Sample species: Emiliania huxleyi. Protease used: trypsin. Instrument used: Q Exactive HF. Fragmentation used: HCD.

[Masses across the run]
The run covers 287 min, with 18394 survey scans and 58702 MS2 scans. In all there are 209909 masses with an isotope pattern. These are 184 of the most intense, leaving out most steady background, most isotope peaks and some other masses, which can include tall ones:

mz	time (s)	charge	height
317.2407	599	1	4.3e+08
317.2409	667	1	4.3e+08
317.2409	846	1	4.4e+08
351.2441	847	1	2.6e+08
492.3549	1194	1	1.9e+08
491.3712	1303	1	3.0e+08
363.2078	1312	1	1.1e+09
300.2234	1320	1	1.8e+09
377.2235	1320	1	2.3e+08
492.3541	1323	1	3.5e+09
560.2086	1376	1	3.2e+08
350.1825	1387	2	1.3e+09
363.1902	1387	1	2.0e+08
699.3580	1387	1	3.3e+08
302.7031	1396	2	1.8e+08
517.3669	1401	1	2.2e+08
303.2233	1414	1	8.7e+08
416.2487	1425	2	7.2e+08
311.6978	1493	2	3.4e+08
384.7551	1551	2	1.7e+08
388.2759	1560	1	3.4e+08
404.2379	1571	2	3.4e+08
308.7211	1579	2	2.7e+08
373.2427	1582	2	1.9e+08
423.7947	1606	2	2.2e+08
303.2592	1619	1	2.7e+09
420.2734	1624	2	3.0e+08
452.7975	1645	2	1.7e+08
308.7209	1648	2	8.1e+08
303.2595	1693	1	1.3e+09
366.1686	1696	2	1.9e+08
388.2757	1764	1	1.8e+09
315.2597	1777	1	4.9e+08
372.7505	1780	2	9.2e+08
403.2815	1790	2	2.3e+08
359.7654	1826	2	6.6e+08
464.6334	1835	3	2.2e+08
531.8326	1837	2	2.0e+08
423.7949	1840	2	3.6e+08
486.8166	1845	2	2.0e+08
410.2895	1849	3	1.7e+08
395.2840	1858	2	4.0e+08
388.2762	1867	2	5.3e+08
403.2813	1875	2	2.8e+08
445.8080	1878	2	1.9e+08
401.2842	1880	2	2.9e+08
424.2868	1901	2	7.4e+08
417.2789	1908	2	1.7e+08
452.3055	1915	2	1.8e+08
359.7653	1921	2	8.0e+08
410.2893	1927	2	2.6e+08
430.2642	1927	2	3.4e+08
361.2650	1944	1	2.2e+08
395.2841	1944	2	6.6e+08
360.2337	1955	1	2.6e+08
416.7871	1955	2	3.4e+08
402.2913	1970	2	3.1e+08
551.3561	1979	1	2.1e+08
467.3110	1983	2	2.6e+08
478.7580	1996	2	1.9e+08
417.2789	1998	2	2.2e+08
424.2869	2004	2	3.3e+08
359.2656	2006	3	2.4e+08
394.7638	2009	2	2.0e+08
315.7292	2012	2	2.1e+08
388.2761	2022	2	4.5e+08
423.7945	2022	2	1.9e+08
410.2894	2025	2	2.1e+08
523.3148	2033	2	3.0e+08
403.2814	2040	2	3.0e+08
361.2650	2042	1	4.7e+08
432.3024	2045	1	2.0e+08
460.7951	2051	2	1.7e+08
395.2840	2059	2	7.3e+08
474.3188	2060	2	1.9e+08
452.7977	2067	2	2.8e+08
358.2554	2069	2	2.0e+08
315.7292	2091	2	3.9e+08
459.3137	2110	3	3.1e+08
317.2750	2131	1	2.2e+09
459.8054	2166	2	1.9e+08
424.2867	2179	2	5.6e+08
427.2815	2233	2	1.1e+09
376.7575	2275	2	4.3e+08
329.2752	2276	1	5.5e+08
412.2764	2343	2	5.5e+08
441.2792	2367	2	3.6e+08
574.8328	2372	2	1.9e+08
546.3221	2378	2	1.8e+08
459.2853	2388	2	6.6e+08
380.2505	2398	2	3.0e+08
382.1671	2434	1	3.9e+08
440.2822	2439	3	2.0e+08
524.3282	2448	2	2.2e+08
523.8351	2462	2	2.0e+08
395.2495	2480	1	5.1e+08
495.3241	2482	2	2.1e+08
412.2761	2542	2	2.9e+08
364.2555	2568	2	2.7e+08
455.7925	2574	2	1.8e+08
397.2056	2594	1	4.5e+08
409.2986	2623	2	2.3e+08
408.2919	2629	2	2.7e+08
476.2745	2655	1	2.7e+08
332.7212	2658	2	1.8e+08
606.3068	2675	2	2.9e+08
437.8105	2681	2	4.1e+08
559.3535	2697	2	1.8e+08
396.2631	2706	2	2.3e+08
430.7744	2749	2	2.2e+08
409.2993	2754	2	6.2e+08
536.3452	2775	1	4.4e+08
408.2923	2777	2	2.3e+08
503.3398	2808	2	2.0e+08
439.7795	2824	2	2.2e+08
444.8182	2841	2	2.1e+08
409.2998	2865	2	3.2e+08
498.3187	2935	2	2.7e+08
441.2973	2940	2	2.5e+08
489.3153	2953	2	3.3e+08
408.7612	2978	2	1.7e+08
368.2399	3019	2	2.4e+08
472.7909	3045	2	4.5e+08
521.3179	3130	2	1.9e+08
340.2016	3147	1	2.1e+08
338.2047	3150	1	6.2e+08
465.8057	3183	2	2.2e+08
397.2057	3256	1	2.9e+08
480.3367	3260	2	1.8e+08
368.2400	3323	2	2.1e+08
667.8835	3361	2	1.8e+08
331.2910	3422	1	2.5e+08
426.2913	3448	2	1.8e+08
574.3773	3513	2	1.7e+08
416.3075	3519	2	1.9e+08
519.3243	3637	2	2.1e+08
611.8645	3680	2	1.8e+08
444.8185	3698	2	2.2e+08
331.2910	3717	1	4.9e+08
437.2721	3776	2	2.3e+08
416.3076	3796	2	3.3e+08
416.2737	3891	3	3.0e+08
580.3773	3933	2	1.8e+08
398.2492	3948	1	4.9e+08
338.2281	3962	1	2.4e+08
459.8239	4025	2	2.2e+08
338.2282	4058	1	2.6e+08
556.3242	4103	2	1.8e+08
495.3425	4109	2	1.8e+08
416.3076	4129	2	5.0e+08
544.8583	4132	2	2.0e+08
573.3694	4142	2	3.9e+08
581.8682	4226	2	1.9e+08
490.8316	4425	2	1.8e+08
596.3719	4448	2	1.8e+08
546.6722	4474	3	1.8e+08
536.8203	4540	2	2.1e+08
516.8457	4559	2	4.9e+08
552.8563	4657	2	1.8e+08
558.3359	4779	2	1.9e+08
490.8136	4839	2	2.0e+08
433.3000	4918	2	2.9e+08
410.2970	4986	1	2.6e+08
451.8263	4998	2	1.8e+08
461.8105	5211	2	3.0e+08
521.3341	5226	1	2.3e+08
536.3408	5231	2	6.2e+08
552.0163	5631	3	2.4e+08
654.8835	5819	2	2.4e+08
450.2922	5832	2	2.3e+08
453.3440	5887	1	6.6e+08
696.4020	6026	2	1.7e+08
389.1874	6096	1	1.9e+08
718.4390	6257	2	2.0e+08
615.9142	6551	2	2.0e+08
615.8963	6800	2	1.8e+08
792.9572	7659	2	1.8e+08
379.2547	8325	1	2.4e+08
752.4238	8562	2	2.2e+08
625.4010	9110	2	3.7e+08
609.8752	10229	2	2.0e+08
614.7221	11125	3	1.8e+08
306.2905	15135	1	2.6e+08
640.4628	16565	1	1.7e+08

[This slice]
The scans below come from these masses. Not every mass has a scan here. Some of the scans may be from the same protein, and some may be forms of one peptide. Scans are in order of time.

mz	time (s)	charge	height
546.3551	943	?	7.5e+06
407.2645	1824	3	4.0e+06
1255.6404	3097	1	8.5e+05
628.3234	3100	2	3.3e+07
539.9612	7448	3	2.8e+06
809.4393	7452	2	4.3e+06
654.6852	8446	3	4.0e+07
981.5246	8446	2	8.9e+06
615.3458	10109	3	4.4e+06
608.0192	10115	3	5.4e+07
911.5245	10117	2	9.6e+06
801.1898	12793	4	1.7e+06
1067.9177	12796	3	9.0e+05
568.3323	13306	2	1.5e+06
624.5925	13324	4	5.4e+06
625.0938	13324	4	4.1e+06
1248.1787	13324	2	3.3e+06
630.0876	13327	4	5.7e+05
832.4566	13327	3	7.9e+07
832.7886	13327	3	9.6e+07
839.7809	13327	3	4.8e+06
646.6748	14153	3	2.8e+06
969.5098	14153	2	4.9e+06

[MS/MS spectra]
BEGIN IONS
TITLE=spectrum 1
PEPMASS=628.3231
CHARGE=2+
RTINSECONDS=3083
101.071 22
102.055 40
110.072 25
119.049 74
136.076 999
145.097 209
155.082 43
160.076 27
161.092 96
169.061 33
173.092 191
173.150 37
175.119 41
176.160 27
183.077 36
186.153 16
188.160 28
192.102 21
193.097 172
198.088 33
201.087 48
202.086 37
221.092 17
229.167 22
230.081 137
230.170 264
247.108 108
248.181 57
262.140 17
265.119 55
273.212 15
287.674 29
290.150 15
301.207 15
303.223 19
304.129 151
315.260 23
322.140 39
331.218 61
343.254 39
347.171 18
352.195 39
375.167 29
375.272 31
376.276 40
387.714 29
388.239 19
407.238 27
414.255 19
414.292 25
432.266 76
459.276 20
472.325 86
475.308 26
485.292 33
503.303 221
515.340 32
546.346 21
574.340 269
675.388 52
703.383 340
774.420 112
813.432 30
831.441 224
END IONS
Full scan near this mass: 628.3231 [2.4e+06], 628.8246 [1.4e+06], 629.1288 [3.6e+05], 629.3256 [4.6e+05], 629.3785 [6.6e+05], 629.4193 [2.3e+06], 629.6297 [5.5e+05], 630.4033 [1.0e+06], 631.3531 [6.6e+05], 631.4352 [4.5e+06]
Peptide: (tmt)-TTAAEAGYTAA [99%]
Protein: Transketolase (EMIHUDRAFT_437959, R1DMT8)
Explained peaks:
161.092	y2
262.140	y3
331.218	b1
432.266	b2
503.303	b3
574.340	b4
703.383	b5
774.420	b6
831.441	b7
414.255	b2-H2O
485.292	b3-H2O
813.432	b7-H2O
303.223	a1
475.308	a3
546.346	a4
675.388	a5
145.097	internal TA-CO
155.082	internal TA-H2O
173.092	internal TA
183.077	internal AE-H2O
193.097	internal GY-CO
201.087	internal AE
221.092	internal GY
247.108	internal YT-H2O
265.119	internal YT
304.129	internal GYT-H2O
322.140	internal GYT
102.055	E immonium
136.076	Y immonium
230.170	tag ion

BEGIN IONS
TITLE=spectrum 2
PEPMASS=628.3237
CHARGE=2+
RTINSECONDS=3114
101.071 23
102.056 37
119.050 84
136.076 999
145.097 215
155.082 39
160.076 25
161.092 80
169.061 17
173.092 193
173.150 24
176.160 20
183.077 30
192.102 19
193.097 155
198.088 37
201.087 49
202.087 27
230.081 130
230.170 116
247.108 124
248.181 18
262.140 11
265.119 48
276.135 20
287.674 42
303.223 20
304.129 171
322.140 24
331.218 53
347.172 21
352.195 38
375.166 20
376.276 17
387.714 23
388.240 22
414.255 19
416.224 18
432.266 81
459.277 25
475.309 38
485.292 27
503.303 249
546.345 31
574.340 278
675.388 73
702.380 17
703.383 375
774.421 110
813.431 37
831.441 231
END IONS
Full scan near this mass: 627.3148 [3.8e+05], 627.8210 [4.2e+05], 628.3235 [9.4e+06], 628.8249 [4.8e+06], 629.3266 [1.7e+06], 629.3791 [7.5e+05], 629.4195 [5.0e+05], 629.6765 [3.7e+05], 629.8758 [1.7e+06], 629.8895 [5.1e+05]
The same precursor as scan 1. The peaks in common include scan 1's b2, b3, b4, b5, b6, b7, y2 and y3.
Peptide: (tmt)-TTAAEAGYTAA [99%]
Protein: Transketolase (EMIHUDRAFT_437959, R1DMT8)
Explained peaks:
161.092	y2
262.140	y3
331.218	b1
432.266	b2
503.303	b3
574.340	b4
703.383	b5
774.421	b6
831.441	b7
414.255	b2-H2O
485.292	b3-H2O
813.431	b7-H2O
303.223	a1
475.309	a3
546.345	a4
675.388	a5
145.097	internal TA-CO
155.082	internal TA-H2O
173.092	internal TA
183.077	internal AE-H2O
201.087	internal AE
247.108	internal YT-H2O
265.119	internal YT
304.129	internal GYT-H2O
322.140	internal GYT
102.056	E immonium
136.076	Y immonium
230.170	tag ion

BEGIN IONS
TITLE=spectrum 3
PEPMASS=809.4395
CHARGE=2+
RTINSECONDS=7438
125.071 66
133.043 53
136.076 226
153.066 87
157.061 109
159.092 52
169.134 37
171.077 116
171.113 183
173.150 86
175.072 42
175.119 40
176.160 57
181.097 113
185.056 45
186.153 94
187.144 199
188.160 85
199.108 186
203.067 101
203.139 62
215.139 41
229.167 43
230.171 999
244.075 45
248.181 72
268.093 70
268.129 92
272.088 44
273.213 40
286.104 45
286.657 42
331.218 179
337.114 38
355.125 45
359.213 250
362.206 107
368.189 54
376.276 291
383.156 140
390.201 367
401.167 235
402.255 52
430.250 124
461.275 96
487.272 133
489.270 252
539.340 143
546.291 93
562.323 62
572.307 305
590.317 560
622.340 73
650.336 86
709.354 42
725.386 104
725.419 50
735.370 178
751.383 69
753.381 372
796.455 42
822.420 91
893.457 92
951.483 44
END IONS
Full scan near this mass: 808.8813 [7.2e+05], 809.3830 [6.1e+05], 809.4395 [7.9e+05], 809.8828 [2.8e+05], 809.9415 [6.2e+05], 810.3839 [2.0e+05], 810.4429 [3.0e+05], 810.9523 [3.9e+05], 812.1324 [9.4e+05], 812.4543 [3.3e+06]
Peptide: (tmt)-EAGYTAAWYK(tmt) [99%]
Protein: Transketolase (EMIHUDRAFT_437959, R1DMT8)
Explained peaks:
376.276	y1
539.340	y2
725.419	y3
796.455	y4
359.213	b1
430.250	b2
487.272	b3
650.336	b4
751.383	b5
822.420	b6
893.457	b7
331.218	a1
402.255	a2
622.340	a4
136.076	Y immonium
159.092	W immonium
230.171	tag ion

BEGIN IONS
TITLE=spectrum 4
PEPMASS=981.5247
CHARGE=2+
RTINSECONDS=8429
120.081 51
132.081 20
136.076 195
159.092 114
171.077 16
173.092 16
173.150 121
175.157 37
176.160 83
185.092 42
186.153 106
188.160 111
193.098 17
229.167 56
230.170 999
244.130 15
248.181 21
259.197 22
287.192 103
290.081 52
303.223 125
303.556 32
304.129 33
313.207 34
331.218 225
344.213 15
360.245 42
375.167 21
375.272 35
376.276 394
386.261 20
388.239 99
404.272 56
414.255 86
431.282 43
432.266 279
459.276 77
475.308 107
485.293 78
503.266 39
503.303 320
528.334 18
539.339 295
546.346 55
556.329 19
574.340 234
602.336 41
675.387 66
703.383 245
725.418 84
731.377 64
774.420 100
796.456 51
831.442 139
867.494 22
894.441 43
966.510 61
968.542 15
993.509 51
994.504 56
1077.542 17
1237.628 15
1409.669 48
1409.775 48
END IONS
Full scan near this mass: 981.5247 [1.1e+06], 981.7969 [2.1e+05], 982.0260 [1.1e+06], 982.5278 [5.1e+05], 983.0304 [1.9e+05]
Compared with scan 3, this peptide measures about 344.17 Da heavier. The peaks in common include that scan's y1, y2, y3 and y4. Moved by the same mass: scan 3's b1 to 703.383 (b5 here), b2 to 774.420 (b6 here), b3 to 831.442 (b7 here), b4 to 994.504 (b8 here), b7 to 1237.628 (b11 here).
Peptide: (tmt)-TTAAEAGYTAAWYK(tmt) [99%]
Protein: Transketolase (EMIHUDRAFT_437959, R1DMT8)
Explained peaks:
376.276	y1
539.339	y2
725.418	y3
796.456	y4
867.494	y5
968.542	y6
331.218	b1
432.266	b2
503.303	b3
574.340	b4
703.383	b5
774.420	b6
831.442	b7
994.504	b8
1237.628	b11
414.255	b2-H2O
485.293	b3-H2O
556.329	b4-H2O
1077.542	b9-H2O
303.223	a1
404.272	a2
475.308	a3
546.346	a4
675.387	a5
966.510	a8
173.092	internal TA
244.130	internal TAA
136.076	Y immonium
159.092	W immonium
230.170	tag ion

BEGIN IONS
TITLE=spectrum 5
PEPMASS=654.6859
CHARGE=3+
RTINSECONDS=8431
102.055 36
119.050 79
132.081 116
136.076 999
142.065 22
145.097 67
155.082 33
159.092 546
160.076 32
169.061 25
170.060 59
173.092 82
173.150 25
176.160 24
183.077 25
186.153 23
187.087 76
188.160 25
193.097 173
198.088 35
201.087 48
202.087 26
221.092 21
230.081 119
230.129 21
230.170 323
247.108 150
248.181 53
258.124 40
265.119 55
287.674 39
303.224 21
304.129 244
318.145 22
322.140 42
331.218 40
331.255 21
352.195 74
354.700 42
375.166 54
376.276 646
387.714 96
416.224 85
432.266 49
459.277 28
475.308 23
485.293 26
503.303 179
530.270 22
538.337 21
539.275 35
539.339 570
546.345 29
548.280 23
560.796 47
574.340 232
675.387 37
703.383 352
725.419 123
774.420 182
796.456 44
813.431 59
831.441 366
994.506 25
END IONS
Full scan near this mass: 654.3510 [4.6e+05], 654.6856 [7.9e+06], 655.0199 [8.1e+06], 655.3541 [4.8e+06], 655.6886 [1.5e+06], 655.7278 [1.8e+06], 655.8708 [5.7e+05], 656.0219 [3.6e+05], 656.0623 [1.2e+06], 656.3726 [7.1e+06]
Same neutral mass as scan 4, at another charge and at about the same time. Recurring here: scan 4's b5, b6, b7, b8, y1, y2, y3 and y4.
Peptide: (tmt)-TTAAEAGYTAAWYK(tmt) [99%]
Protein: Transketolase (EMIHUDRAFT_437959, R1DMT8)
Explained peaks:
376.276	y1
539.339	y2
725.419	y3
796.456	y4
331.218	b1
432.266	b2
503.303	b3
574.340	b4
703.383	b5
774.420	b6
831.441	b7
994.506	b8
354.700	y3-NH3 2+
485.293	b3-H2O
813.431	b7-H2O
303.224	a1
475.308	a3
546.345	a4
675.387	a5
145.097	internal TA-CO
155.082	internal TA-H2O
173.092	internal TA
183.077	internal AE-H2O
193.097	internal GY-CO
201.087	internal AE
221.092	internal GY
230.129	internal AW-CO
247.108	internal YT-H2O
258.124	internal AW
265.119	internal YT
304.129	internal GYT-H2O
322.140	internal GYT
102.055	E immonium
136.076	Y immonium
159.092	W immonium
230.170	tag ion

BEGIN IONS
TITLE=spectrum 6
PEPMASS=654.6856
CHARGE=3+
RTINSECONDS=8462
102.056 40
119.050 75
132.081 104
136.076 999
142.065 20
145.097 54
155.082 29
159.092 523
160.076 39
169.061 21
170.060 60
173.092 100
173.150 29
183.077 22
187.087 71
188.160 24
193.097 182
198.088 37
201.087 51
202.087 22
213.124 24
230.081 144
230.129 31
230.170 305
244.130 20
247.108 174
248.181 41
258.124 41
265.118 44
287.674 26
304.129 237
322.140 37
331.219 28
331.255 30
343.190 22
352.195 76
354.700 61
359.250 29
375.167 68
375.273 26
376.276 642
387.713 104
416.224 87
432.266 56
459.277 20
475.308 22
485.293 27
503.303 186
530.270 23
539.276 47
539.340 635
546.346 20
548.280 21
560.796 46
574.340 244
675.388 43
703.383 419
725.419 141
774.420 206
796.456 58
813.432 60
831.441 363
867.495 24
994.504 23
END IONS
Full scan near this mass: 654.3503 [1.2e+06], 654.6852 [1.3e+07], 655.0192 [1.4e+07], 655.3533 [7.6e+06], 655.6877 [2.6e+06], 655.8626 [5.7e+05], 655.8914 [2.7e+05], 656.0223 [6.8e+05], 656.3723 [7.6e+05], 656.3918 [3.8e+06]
Same neutral mass as scan 4, at another charge. The peaks in common include scan 4's b6, b7, b8, y1, y2, y3, y4 and y5.
Peptide: (tmt)-TTAAEAGYTAAWYK(tmt) [99%]
Protein: Transketolase (EMIHUDRAFT_437959, R1DMT8)
Explained peaks:
376.276	y1
539.340	y2
725.419	y3
796.456	y4
867.495	y5
331.219	b1
432.266	b2
503.303	b3
574.340	b4
703.383	b5
774.420	b6
831.441	b7
994.504	b8
359.250	y1-NH3
354.700	y3-NH3 2+
485.293	b3-H2O
813.432	b7-H2O
475.308	a3
546.346	a4
675.388	a5
145.097	internal TA-CO
155.082	internal TA-H2O
173.092	internal TA
183.077	internal AE-H2O
201.087	internal AE
230.129	internal AW-CO
244.130	internal TAA
247.108	internal YT-H2O
258.124	internal AW
265.118	internal YT
304.129	internal GYT-H2O
322.140	internal GYT
102.056	E immonium
136.076	Y immonium
159.092	W immonium
230.170	tag ion

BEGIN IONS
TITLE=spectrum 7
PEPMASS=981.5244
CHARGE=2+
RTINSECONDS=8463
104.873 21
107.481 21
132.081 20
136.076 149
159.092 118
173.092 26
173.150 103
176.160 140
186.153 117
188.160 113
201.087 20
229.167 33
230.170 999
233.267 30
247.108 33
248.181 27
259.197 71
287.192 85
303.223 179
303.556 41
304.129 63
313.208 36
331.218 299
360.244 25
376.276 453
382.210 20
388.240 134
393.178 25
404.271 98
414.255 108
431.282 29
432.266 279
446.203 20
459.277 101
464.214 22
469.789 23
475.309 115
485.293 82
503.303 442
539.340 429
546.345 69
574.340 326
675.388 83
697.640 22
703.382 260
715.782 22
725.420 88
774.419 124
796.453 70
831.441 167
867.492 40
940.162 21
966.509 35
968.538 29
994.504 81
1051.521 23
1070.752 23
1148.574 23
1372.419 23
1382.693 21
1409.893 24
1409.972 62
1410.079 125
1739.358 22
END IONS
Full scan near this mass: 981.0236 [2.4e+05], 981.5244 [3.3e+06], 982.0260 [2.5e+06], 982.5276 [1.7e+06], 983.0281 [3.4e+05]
Same precursor as scan 4. Recurring here: that scan's b7, b8, y1, y2, y3, y4, y5 and y6.
Peptide: (tmt)-TTAAEAGYTAAWYK(tmt) [99%]
Protein: Transketolase (EMIHUDRAFT_437959, R1DMT8)
Explained peaks:
376.276	y1
539.340	y2
725.420	y3
796.453	y4
867.492	y5
968.538	y6
331.218	b1
432.266	b2
503.303	b3
574.340	b4
703.382	b5
774.419	b6
831.441	b7
994.504	b8
414.255	b2-H2O
485.293	b3-H2O
1148.574	b10-H2O
303.223	a1
404.271	a2
475.309	a3
546.345	a4
675.388	a5
966.509	a8
173.092	internal TA
201.087	internal AE
393.178	internal AGYT
136.076	Y immonium
159.092	W immonium
230.170	tag ion

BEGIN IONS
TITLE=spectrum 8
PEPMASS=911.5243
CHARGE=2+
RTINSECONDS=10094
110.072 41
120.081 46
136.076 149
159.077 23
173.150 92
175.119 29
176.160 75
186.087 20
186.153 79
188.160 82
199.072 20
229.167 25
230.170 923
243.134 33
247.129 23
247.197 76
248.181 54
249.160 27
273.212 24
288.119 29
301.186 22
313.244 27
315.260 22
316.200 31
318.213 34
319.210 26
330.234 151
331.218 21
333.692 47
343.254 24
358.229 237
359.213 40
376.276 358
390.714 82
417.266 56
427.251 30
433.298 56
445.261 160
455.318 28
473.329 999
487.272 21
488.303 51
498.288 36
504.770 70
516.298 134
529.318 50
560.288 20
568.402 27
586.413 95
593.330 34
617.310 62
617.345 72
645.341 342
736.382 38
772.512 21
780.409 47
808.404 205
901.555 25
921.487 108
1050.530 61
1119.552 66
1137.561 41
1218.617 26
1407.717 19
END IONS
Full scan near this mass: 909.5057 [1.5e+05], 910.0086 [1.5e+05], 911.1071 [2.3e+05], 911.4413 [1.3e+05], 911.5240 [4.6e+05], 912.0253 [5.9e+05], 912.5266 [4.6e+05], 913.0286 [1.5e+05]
Peptide: (tmt)-QSAEYIESVLPK(tmt) [99%]
Protein: Transketolase (EMIHUDRAFT_437959, R1DMT8)
Explained peaks:
376.276	y1
473.329	y2
586.413	y3
772.512	y5
901.555	y6
358.229	b1
445.261	b2
516.298	b3
645.341	b4
808.404	b5
921.487	b6
1050.530	b7
1137.561	b8
455.318	y2-H2O
568.402	y3-H2O
427.251	b2-H2O
498.288	b3-H2O
1119.552	b8-H2O
1218.617	b9-H2O
330.234	a1
417.266	a2
488.303	a3
617.345	a4
780.409	a5
159.077	internal SA
243.134	internal IE
288.119	internal SAE
136.076	Y immonium
230.170	tag ion

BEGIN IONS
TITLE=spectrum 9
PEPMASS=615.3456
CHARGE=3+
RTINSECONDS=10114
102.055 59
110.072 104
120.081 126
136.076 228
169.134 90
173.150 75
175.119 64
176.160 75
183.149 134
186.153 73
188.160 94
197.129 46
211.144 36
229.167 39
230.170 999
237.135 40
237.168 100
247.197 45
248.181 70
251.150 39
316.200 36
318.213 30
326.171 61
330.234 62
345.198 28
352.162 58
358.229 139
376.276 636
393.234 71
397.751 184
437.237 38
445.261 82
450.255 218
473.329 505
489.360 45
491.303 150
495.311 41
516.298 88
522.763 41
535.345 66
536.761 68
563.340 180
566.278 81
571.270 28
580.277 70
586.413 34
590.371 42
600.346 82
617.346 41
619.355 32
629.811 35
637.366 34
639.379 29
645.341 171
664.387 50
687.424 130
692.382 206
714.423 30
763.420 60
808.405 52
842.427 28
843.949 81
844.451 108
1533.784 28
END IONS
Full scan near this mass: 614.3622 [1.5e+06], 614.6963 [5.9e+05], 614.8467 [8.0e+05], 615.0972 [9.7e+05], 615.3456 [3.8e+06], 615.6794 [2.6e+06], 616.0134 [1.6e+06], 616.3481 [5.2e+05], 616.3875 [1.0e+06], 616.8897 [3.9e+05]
Compared with scan 8, this peptide measures about 21.98 Da heavier. Shared peaks include scan 8's b1, b2, b3, b4, b5, y1, y2 and y3.
Peptide: (tmt)-QSAEYIESVLPK(tmt), carrying a sodium ion in place of a proton (+21.982 Da) at an undetermined site [90%]
Protein: Transketolase (EMIHUDRAFT_437959, R1DMT8)
Explained peaks:
376.276	y1
473.329	y2
237.168	y2 2+
586.413	y3
600.346	y8 2+
358.229	b1
445.261	b2
516.298	b3
645.341	b4
808.405	b5
330.234	a1
617.346	a4
102.055	E immonium
136.076	Y immonium
230.170	tag ion

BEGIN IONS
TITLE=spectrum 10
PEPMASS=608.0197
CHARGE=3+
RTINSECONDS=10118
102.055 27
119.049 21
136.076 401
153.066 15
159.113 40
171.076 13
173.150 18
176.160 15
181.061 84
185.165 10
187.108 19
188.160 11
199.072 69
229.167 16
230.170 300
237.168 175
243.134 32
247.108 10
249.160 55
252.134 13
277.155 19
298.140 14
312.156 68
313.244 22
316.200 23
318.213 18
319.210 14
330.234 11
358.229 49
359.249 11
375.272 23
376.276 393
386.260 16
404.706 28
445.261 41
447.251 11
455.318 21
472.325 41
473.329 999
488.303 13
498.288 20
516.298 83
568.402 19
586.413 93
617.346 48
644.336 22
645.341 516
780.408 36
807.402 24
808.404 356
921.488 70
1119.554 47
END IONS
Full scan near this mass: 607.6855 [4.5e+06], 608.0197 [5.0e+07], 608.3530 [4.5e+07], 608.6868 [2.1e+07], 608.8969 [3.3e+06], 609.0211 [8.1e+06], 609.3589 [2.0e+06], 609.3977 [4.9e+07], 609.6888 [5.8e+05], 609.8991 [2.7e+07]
The same neutral mass as scan 8, at another charge and at about the same time. The peaks in common include scan 8's b2, b3, b4, b5, b6, y1, y2 and y3.
Peptide: (tmt)-QSAEYIESVLPK(tmt) [99%]
Protein: Transketolase (EMIHUDRAFT_437959, R1DMT8)
Explained peaks:
376.276	y1
473.329	y2
237.168	y2 2+
586.413	y3
358.229	b1
445.261	b2
516.298	b3
645.341	b4
808.404	b5
921.488	b6
359.249	y1-NH3
455.318	y2-H2O
568.402	y3-H2O
498.288	b3-H2O
1119.554	b8-H2O
330.234	a1
488.303	a3
617.346	a4
780.408	a5
159.113	internal SV-CO
187.108	internal SV
243.134	internal IE
249.160	internal YI-CO
277.155	internal YI
102.055	E immonium
136.076	Y immonium
230.170	tag ion

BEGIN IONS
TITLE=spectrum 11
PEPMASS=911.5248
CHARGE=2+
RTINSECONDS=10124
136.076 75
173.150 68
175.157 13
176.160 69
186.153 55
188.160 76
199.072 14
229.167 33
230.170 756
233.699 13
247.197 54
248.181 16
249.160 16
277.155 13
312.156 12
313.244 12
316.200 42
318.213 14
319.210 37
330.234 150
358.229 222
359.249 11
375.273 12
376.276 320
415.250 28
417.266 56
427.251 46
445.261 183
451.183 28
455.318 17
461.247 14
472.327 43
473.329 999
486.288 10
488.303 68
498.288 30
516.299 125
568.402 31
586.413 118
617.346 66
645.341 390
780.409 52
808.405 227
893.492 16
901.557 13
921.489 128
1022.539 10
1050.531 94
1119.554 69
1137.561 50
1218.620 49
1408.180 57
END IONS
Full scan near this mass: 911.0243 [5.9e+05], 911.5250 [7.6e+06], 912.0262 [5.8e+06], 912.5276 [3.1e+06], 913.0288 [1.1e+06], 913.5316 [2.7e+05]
Same precursor as scan 8. Shared peaks include scan 8's b5, b6, b7, b8, y1, y2, y3 and y6.
Peptide: (tmt)-QSAEYIESVLPK(tmt) [99%]
Protein: Transketolase (EMIHUDRAFT_437959, R1DMT8)
Explained peaks:
376.276	y1
473.329	y2
586.413	y3
901.557	y6
358.229	b1
445.261	b2
516.299	b3
645.341	b4
808.405	b5
921.489	b6
1050.531	b7
1137.561	b8
359.249	y1-NH3
455.318	y2-H2O
568.402	y3-H2O
427.251	b2-H2O
498.288	b3-H2O
1119.554	b8-H2O
1218.620	b9-H2O
330.234	a1
417.266	a2
488.303	a3
617.346	a4
780.409	a5
893.492	a6
1022.539	a7
249.160	internal YI-CO
277.155	internal YI
451.183	internal SAEY
136.076	Y immonium
230.170	tag ion

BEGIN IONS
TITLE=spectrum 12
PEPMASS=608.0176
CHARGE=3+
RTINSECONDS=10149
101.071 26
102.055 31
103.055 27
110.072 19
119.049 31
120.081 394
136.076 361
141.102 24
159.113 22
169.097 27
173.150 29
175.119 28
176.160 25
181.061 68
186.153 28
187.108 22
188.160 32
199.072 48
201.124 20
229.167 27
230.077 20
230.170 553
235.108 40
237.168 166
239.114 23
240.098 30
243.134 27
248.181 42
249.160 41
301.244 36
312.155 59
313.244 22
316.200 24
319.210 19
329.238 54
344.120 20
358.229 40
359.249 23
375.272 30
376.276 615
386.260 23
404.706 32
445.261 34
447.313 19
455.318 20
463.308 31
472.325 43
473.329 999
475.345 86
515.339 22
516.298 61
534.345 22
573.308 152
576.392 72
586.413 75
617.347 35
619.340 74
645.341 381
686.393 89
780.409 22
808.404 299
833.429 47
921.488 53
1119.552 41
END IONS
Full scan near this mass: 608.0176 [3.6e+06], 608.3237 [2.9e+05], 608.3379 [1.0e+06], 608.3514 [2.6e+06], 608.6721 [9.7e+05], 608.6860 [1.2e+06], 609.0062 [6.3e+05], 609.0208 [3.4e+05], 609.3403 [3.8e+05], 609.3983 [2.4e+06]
The same neutral mass as scan 8, at another charge. Shared peaks include scan 8's b2, b3, b4, b5, b6, y1, y2 and y3.
Peptide: (tmt)-QSAEYIESVLPK(tmt) [99%]
Protein: Transketolase (EMIHUDRAFT_437959, R1DMT8)
Explained peaks:
376.276	y1
473.329	y2
237.168	y2 2+
586.413	y3
358.229	b1
445.261	b2
516.298	b3
645.341	b4
808.404	b5
921.488	b6
359.249	y1-NH3
455.318	y2-H2O
1119.552	b8-H2O
617.347	a4
780.409	a5
159.113	internal SV-CO
169.097	internal SV-H2O
187.108	internal SV
243.134	internal IE
101.071	Q immonium
102.055	E immonium
136.076	Y immonium
230.170	tag ion

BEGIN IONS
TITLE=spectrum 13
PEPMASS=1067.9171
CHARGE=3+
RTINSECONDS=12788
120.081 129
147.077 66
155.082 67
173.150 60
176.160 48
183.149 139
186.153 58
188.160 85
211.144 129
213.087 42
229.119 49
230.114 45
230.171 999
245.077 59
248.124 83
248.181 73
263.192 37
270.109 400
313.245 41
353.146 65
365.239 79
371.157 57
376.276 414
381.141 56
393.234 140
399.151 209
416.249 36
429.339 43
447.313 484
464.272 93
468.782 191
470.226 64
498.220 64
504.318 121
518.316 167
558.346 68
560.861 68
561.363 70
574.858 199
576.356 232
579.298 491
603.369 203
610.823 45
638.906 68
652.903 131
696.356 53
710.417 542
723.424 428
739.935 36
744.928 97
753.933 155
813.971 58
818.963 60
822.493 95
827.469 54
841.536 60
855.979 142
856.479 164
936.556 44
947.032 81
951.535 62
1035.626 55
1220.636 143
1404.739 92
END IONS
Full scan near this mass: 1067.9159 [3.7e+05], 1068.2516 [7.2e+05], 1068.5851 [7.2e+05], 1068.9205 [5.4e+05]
Peptide: (tmt)-YADK(tmt)VLGVDSFGLSAPGDEVFEAK(tmt) [99%]
Protein: Transketolase (EMIHUDRAFT_437959, R1DMT8)
Explained peaks:
376.276	y1
447.313	y2
576.356	y3
723.424	y4
822.493	y5
951.535	y6
1220.636	y9
610.823	y9 2+
393.234	b1
464.272	b2
579.298	b3
936.556	b4
468.782	b4 2+
1035.626	b5
518.316	b5 2+
574.858	b6 2+
603.369	b7 2+
652.903	b8 2+
710.417	b9 2+
753.933	b10 2+
827.469	b11 2+
855.979	b12 2+
558.346	y3-H2O
744.928	b10-H2O 2+
947.032	b14-H2O 2+
1404.739	b23-H2O 2+
365.239	a1
155.082	internal PG
229.119	internal EV
245.077	internal DE
270.109	internal PGD
399.151	internal PGDE
498.220	internal PGDEV
120.081	F immonium
230.171	tag ion
856.479	b12 2+ M+1

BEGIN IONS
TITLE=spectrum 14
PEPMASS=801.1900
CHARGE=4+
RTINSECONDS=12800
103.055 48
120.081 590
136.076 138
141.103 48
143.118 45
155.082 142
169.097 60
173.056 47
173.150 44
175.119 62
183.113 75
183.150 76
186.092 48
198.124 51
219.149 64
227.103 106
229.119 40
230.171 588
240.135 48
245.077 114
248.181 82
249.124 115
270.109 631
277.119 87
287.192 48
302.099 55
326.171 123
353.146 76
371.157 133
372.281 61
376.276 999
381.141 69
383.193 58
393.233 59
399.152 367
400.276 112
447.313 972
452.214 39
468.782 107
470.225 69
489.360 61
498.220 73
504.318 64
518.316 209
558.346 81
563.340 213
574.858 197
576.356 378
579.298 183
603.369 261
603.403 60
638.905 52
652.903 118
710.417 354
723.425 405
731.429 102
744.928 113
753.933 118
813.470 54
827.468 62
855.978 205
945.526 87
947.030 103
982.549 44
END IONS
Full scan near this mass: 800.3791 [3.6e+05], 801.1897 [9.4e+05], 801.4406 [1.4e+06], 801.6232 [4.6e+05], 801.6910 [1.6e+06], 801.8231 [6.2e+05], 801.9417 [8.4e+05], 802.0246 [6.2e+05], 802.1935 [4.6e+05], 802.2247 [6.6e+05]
Same neutral mass as scan 13, at another charge and at about the same time. Recurring here: scan 13's b9 2+, b10 2+, b11 2+, b12 2+, y1, y2, y3 and y4.
Peptide: (tmt)-YADK(tmt)VLGVDSFGLSAPGDEVFEAK(tmt) [99%]
Protein: Transketolase (EMIHUDRAFT_437959, R1DMT8)
Explained peaks:
376.276	y1
447.313	y2
576.356	y3
723.425	y4
393.233	b1
579.298	b3
468.782	b4 2+
518.316	b5 2+
574.858	b6 2+
603.369	b7 2+
652.903	b8 2+
710.417	b9 2+
753.933	b10 2+
827.468	b11 2+
855.978	b12 2+
558.346	y3-H2O
744.928	b10-H2O 2+
947.030	b14-H2O 2+
982.549	b15-H2O 2+
141.103	internal AP-CO
155.082	internal PG
169.097	internal AP
173.056	internal GD
229.119	internal EV
245.077	internal DE
249.124	internal FE-CO
270.109	internal PGD
277.119	internal FE
302.099	internal GDE
399.152	internal PGDE
498.220	internal PGDEV
120.081	F immonium
136.076	Y immonium
230.171	tag ion

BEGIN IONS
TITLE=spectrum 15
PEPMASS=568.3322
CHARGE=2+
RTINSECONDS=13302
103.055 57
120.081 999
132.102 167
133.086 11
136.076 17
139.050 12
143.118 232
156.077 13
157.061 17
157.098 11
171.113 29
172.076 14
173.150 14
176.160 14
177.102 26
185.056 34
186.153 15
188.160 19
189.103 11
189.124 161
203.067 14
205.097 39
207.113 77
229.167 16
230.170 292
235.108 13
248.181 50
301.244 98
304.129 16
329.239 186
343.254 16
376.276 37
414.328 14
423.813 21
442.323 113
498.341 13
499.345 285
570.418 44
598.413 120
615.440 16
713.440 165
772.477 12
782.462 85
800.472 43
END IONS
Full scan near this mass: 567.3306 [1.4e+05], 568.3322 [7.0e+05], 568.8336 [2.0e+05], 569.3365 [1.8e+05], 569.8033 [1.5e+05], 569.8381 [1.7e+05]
Peptide: (tmt)-VLGVDSFGL [99%]
Protein: Transketolase (EMIHUDRAFT_437959, R1DMT8)
Explained peaks:
132.102	y1
189.124	y2
329.239	b1
442.323	b2
499.345	b3
598.413	b4
713.440	b5
800.472	b6
171.113	y2-H2O
782.462	b6-H2O
301.244	a1
414.328	a2
570.418	a4
772.477	a6
157.098	internal GV
177.102	internal FG-CO
185.056	internal DS-H2O
203.067	internal DS
205.097	internal FG
207.113	internal SF-CO
235.108	internal SF
120.081	F immonium
230.170	tag ion

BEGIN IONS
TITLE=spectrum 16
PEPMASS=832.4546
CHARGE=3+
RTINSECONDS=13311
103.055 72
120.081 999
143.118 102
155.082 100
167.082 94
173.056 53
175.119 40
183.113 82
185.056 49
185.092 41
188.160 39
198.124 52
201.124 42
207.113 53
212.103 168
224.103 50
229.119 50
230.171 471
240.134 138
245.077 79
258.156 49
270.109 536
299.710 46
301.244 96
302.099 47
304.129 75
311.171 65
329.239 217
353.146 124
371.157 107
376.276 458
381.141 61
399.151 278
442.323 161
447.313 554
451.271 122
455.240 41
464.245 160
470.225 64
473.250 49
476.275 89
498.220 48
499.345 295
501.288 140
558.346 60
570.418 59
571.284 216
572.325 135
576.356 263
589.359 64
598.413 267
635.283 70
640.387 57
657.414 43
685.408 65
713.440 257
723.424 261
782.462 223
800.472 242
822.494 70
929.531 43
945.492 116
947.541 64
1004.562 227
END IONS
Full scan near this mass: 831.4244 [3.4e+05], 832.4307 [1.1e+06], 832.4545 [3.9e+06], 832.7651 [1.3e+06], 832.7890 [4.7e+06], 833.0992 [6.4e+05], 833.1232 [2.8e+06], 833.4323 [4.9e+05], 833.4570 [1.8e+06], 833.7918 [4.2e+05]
Against scan 13, this peptide measures about 706.39 Da lighter. Shared peaks include scan 13's y1, y2, y3, y4 and y5. Moved by the same mass: that scan's b5 to 329.239 (b1 here).
Peptide: (tmt)-VLGVDSFGLSAPGDEVFEAK(tmt) [99%]
Protein: Transketolase (EMIHUDRAFT_437959, R1DMT8)
Explained peaks:
376.276	y1
447.313	y2
576.356	y3
723.424	y4
822.494	y5
476.275	y6 2+
329.239	b1
442.323	b2
499.345	b3
598.413	b4
713.440	b5
800.472	b6
947.541	b7
1004.562	b8
558.346	y3-H2O
782.462	b6-H2O
929.531	b7-H2O
301.244	a1
570.418	a4
155.082	internal PG
173.056	internal GD
183.113	internal LS-H2O
201.124	internal LS
229.119	internal EV
245.077	internal DE
270.109	internal PGD
302.099	internal GDE
399.151	internal PGDE
498.220	internal PGDEV
120.081	F immonium
230.171	tag ion

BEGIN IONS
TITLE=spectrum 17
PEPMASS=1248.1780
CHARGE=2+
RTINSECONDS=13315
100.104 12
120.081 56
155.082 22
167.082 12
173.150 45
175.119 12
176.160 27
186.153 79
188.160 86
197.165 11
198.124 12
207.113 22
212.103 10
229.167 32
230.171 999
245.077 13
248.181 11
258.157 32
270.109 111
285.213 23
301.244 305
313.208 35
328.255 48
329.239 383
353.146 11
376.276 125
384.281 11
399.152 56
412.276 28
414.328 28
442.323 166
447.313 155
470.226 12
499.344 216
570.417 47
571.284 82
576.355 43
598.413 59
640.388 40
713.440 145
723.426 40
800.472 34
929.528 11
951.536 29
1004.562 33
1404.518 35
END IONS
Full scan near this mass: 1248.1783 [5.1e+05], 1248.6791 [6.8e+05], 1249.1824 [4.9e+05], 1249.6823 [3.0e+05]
The same neutral mass as scan 16, in a different charge state and at about the same time. The peaks in common include that scan's b4, b5, b6, b8, y1, y2, y3 and y4.
Peptide: (tmt)-VLGVDSFGLSAPGDEVFEAK(tmt) [99%]
Protein: Transketolase (EMIHUDRAFT_437959, R1DMT8)
Explained peaks:
376.276	y1
447.313	y2
576.355	y3
723.426	y4
951.536	y6
329.239	b1
442.323	b2
499.344	b3
598.413	b4
713.440	b5
800.472	b6
1004.562	b8
929.528	b7-H2O
301.244	a1
414.328	a2
570.417	a4
155.082	internal PG
245.077	internal DE
270.109	internal PGD
399.152	internal PGDE
120.081	F immonium
230.171	tag ion

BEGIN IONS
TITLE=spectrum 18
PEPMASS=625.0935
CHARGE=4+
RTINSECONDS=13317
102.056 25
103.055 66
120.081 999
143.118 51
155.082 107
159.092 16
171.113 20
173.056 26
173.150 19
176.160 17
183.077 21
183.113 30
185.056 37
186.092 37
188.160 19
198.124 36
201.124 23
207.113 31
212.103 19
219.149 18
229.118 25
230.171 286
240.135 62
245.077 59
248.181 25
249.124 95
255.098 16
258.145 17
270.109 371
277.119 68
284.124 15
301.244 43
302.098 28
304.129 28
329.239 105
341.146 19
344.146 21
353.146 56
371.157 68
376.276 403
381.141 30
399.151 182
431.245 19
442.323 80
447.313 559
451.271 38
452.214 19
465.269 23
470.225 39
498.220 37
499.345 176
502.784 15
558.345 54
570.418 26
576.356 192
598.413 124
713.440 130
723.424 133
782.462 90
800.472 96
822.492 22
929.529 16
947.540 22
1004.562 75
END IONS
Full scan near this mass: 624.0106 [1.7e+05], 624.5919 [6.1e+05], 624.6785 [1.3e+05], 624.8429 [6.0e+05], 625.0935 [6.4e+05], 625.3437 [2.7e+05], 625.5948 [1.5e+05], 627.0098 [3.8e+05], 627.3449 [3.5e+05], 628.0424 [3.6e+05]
Peptide: (tmt)-VLGVDSFGLSAPGDEVFEAK(tmt) picked at isotope +2 [99%]
Protein: Transketolase (EMIHUDRAFT_437959, R1DMT8)
Explained peaks:
376.276	y1
447.313	y2
576.356	y3
723.424	y4
822.492	y5
329.239	b1
442.323	b2
499.345	b3
598.413	b4
713.440	b5
800.472	b6
947.540	b7
1004.562	b8
558.345	y3-H2O
782.462	b6-H2O
929.529	b7-H2O
301.244	a1
570.418	a4
143.118	internal LG-CO
155.082	internal PG
171.113	internal LG
173.056	internal GD
183.113	internal LS-H2O
201.124	internal LS
229.118	internal EV
240.135	internal GLS-H2O
245.077	internal DE
249.124	internal FE-CO
258.145	internal GLS
270.109	internal PGD
277.119	internal FE
302.098	internal GDE
341.146	internal APGD
344.146	internal DEV
399.151	internal PGDE
498.220	internal PGDEV
102.056	E immonium
120.081	F immonium
230.171	tag ion

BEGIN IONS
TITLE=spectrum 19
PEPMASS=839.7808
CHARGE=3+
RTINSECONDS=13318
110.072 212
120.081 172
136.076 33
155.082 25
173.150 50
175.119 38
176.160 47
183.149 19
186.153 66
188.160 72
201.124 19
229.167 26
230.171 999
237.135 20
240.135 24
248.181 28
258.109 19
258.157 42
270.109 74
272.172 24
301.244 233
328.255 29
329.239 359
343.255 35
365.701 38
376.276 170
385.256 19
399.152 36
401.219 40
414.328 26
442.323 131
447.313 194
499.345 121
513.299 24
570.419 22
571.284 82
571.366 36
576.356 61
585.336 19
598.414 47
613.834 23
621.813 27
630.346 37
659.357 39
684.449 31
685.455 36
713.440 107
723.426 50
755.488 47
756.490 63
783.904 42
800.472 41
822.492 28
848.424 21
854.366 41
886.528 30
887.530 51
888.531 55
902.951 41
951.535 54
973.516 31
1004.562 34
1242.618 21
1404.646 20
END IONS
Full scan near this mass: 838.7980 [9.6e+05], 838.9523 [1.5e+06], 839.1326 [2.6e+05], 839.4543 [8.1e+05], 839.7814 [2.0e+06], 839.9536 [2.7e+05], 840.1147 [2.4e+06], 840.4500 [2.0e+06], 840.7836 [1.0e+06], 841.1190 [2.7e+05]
Relative to scan 16, the neutral mass is about 21.98 Da heavier. Shared peaks include scan 16's b5, b6, b8, y1, y2, y3, y4 and y5.
Peptide: (tmt)-VLGVDSFGLSAPGDEVFEAK(tmt) and a sodium ion in place of a proton (+21.982 Da), position not fixed by the fragments [90%]
Protein: Transketolase (EMIHUDRAFT_437959, R1DMT8)
Explained peaks:
376.276	y1
447.313	y2
576.356	y3
723.426	y4
822.492	y5
951.535	y6
1242.618	y9
621.813	y9 2+
902.951	y15 2+
329.239	b1
442.323	b2
499.345	b3
598.414	b4
713.440	b5
800.472	b6
1004.562	b8
301.244	a1
414.328	a2
570.419	a4
155.082	internal PG
201.124	internal LS
120.081	F immonium
230.171	tag ion

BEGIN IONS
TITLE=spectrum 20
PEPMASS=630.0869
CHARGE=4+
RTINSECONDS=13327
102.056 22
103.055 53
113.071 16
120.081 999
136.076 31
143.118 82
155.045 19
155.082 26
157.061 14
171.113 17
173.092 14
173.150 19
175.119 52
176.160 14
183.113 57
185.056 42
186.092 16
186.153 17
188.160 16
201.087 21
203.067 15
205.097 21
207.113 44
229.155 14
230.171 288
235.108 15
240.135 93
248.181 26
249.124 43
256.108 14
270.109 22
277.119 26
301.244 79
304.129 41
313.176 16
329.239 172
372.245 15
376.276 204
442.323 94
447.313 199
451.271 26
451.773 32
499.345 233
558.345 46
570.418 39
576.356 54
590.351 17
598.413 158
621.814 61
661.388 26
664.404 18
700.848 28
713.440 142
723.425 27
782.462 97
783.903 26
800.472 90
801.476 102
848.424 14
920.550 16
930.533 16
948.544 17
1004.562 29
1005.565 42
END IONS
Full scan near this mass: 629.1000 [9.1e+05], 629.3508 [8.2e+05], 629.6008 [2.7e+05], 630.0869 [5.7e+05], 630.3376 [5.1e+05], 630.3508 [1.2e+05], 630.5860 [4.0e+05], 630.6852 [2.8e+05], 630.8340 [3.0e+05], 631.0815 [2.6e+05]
Same neutral mass as scan 19, in a different charge state and at about the same time. Recurring here: scan 19's b5, b6, b8, y1, y2, y3, y4 and y9 2+.
Peptide: (tmt)-VLGVDSFGLSAPGDEVFEAK(tmt) with a sodium ion in place of a proton (+21.982 Da) (unlocalised) [90%]
Protein: Transketolase (EMIHUDRAFT_437959, R1DMT8)
Explained peaks:
376.276	y1
447.313	y2
576.356	y3
723.425	y4
621.814	y9 2+
700.848	y11 2+
329.239	b1
442.323	b2
499.345	b3
598.413	b4
713.440	b5
800.472	b6
1004.562	b8
558.345	y3-H2O
782.462	b6-H2O
301.244	a1
570.418	a4
143.118	internal LG-CO
155.082	internal PG
171.113	internal LG
173.092	internal EA-CO
185.056	internal DS-H2O
201.087	internal EA
203.067	internal DS
205.097	internal FG
207.113	internal SF-CO
235.108	internal SF
249.124	internal FE-CO
277.119	internal FE
102.056	E immonium
120.081	F immonium
230.171	tag ion

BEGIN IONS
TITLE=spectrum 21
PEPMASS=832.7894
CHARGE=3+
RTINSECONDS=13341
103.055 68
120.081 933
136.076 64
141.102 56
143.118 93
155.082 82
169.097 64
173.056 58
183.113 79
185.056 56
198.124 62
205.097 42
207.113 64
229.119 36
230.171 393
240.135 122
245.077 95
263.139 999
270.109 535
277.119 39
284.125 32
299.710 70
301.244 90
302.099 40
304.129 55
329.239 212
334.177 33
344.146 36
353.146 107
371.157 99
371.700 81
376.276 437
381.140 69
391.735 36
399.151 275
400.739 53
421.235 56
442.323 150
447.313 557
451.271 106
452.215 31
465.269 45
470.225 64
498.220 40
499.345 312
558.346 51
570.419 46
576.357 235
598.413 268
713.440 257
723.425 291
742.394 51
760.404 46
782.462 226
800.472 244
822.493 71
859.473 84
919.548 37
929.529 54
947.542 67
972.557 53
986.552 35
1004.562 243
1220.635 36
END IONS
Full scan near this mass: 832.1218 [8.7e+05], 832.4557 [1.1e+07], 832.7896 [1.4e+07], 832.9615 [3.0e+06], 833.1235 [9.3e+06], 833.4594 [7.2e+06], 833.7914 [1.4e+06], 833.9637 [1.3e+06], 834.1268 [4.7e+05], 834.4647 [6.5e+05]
Peptide: (tmt)-VLGVDSFGLSAPGDEVFEAK(tmt) picked at isotope +1 [99%]
Protein: Transketolase (EMIHUDRAFT_437959, R1DMT8)
Explained peaks:
376.276	y1
447.313	y2
576.357	y3
723.425	y4
822.493	y5
1220.635	y9
329.239	b1
442.323	b2
499.345	b3
598.413	b4
713.440	b5
800.472	b6
947.542	b7
1004.562	b8
558.346	y3-H2O
782.462	b6-H2O
929.529	b7-H2O
986.552	b8-H2O
301.244	a1
570.419	a4
919.548	a7
141.102	internal AP-CO
155.082	internal PG
169.097	internal AP
173.056	internal GD
205.097	internal FG
229.119	internal EV
245.077	internal DE
270.109	internal PGD
277.119	internal FE
302.099	internal GDE
344.146	internal DEV
399.151	internal PGDE
498.220	internal PGDEV
120.081	F immonium
230.171	tag ion

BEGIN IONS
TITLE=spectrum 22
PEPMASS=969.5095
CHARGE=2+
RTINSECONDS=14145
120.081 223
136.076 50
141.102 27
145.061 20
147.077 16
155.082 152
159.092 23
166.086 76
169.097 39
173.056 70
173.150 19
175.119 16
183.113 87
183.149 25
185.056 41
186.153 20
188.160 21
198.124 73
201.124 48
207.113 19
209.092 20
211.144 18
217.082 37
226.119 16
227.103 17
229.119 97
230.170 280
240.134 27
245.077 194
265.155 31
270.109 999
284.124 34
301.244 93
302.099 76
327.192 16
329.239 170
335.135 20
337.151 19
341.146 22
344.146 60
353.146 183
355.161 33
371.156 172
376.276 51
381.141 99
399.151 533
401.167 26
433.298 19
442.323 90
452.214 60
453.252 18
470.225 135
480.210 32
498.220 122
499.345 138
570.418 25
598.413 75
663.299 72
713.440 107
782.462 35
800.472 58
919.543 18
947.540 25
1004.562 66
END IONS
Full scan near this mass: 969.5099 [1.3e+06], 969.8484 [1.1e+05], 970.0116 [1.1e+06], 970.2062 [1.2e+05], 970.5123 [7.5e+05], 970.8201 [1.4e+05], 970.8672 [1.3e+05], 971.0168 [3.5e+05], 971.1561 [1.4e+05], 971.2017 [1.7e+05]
Compared with scan 17, this peptide measures about 557.34 Da lighter. The peaks in common include that scan's b1, b2, b3, b4, b5, b6 and b8. Shifted by that mass: that scan's y4 to 166.086 (y1 here).
Peptide: (tmt)-VLGVDSFGLSAPGDEVF [99%]
Protein: Transketolase (EMIHUDRAFT_437959, R1DMT8)
Explained peaks:
166.086	y1
265.155	y2
663.299	y6
329.239	b1
442.323	b2
499.345	b3
598.413	b4
713.440	b5
800.472	b6
947.540	b7
1004.562	b8
782.462	b6-H2O
301.244	a1
570.418	a4
919.543	a7
226.119	internal APG
270.109	internal PGD
302.099	internal GDE
341.146	internal APGD
344.146	internal DEV
399.151	internal PGDE
401.167	internal GDEV
498.220	internal PGDEV
120.081	F immonium
230.170	tag ion

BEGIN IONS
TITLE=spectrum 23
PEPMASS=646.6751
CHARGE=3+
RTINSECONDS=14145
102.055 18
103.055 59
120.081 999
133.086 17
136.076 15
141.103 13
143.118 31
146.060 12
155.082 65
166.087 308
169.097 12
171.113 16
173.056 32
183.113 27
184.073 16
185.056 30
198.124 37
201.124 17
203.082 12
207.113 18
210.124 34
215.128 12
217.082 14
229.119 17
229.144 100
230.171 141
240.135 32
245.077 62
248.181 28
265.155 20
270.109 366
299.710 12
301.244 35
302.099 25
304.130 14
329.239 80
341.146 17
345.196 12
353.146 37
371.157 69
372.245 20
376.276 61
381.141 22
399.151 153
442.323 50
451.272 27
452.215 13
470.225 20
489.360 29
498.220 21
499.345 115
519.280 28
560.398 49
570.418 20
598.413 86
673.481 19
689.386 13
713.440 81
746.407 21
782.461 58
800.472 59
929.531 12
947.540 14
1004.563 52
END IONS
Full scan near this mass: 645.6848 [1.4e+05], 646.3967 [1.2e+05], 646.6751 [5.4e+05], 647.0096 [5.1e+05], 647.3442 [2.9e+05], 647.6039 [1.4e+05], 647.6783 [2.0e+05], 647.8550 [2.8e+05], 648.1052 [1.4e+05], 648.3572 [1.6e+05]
The same neutral mass as scan 22, in a different charge state and at about the same time. Shared peaks include that scan's b3, b4, b5, b6, b7, b8, y1 and y2.
Peptide: (tmt)-VLGVDSFGLSAPGDEVF [99%]
Protein: Transketolase (EMIHUDRAFT_437959, R1DMT8)
Explained peaks:
166.087	y1
265.155	y2
329.239	b1
442.323	b2
499.345	b3
598.413	b4
713.440	b5
800.472	b6
947.540	b7
1004.563	b8
782.461	b6-H2O
929.531	b7-H2O
301.244	a1
570.418	a4
141.103	internal AP-CO
143.118	internal LG-CO
155.082	internal PG
169.097	internal AP
171.113	internal LG
173.056	internal GD
183.113	internal LS-H2O
201.124	internal LS
217.082	internal DE-CO
229.119	internal EV
245.077	internal DE
270.109	internal PGD
302.099	internal GDE
341.146	internal APGD
399.151	internal PGDE
498.220	internal PGDEV
102.055	E immonium
120.081	F immonium
230.171	tag ion

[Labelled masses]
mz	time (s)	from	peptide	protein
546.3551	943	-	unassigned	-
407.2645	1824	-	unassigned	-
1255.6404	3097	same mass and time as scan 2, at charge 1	(tmt)-TTAAEAGYTAA	Transketolase (R1DMT8)
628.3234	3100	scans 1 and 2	(tmt)-TTAAEAGYTAA	Transketolase (R1DMT8)
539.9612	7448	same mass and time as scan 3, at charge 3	(tmt)-EAGYTAAWYK(tmt)	Transketolase (R1DMT8)
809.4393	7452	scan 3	(tmt)-EAGYTAAWYK(tmt)	Transketolase (R1DMT8)
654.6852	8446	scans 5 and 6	(tmt)-TTAAEAGYTAAWYK(tmt)	Transketolase (R1DMT8)
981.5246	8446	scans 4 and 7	(tmt)-TTAAEAGYTAAWYK(tmt)	Transketolase (R1DMT8)
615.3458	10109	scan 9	(tmt)-QSAEYIESVLPK(tmt) and a sodium ion in place of a proton (+21.982 Da), position not fixed by the fragments	Transketolase (R1DMT8)
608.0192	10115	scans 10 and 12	(tmt)-QSAEYIESVLPK(tmt)	Transketolase (R1DMT8)
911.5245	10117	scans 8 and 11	(tmt)-QSAEYIESVLPK(tmt)	Transketolase (R1DMT8)
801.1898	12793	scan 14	(tmt)-YADK(tmt)VLGVDSFGLSAPGDEVFEAK(tmt)	Transketolase (R1DMT8)
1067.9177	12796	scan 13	(tmt)-YADK(tmt)VLGVDSFGLSAPGDEVFEAK(tmt)	Transketolase (R1DMT8)
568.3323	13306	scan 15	(tmt)-VLGVDSFGL	Transketolase (R1DMT8)
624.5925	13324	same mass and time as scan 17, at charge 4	(tmt)-VLGVDSFGLSAPGDEVFEAK(tmt)	Transketolase (R1DMT8)
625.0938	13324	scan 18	(tmt)-VLGVDSFGLSAPGDEVFEAK(tmt) picked at isotope +2	Transketolase (R1DMT8)
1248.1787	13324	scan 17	(tmt)-VLGVDSFGLSAPGDEVFEAK(tmt)	Transketolase (R1DMT8)
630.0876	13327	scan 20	(tmt)-VLGVDSFGLSAPGDEVFEAK(tmt) with a sodium ion in place of a proton (+21.982 Da); the site is not settled	Transketolase (R1DMT8)
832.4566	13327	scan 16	(tmt)-VLGVDSFGLSAPGDEVFEAK(tmt)	Transketolase (R1DMT8)
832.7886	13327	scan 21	(tmt)-VLGVDSFGLSAPGDEVFEAK(tmt) picked at isotope +1	Transketolase (R1DMT8)
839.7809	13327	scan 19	(tmt)-VLGVDSFGLSAPGDEVFEAK(tmt) with a sodium ion in place of a proton (+21.982 Da) (unlocalised)	Transketolase (R1DMT8)
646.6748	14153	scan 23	(tmt)-VLGVDSFGLSAPGDEVF	Transketolase (R1DMT8)
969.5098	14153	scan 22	(tmt)-VLGVDSFGLSAPGDEVF	Transketolase (R1DMT8)

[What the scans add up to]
- Scans 1, 2, 3, 4, 5, 6, 7, 8, 9, 10, 11, 12, 13, 14, 15, 16, 17, 18, 19, 20, 21, 22 and 23: 8 peptides of Transketolase (EMIHUDRAFT_437959, R1DMT8). These scans cover residues 628-639 and 645-682 of its 694 residues.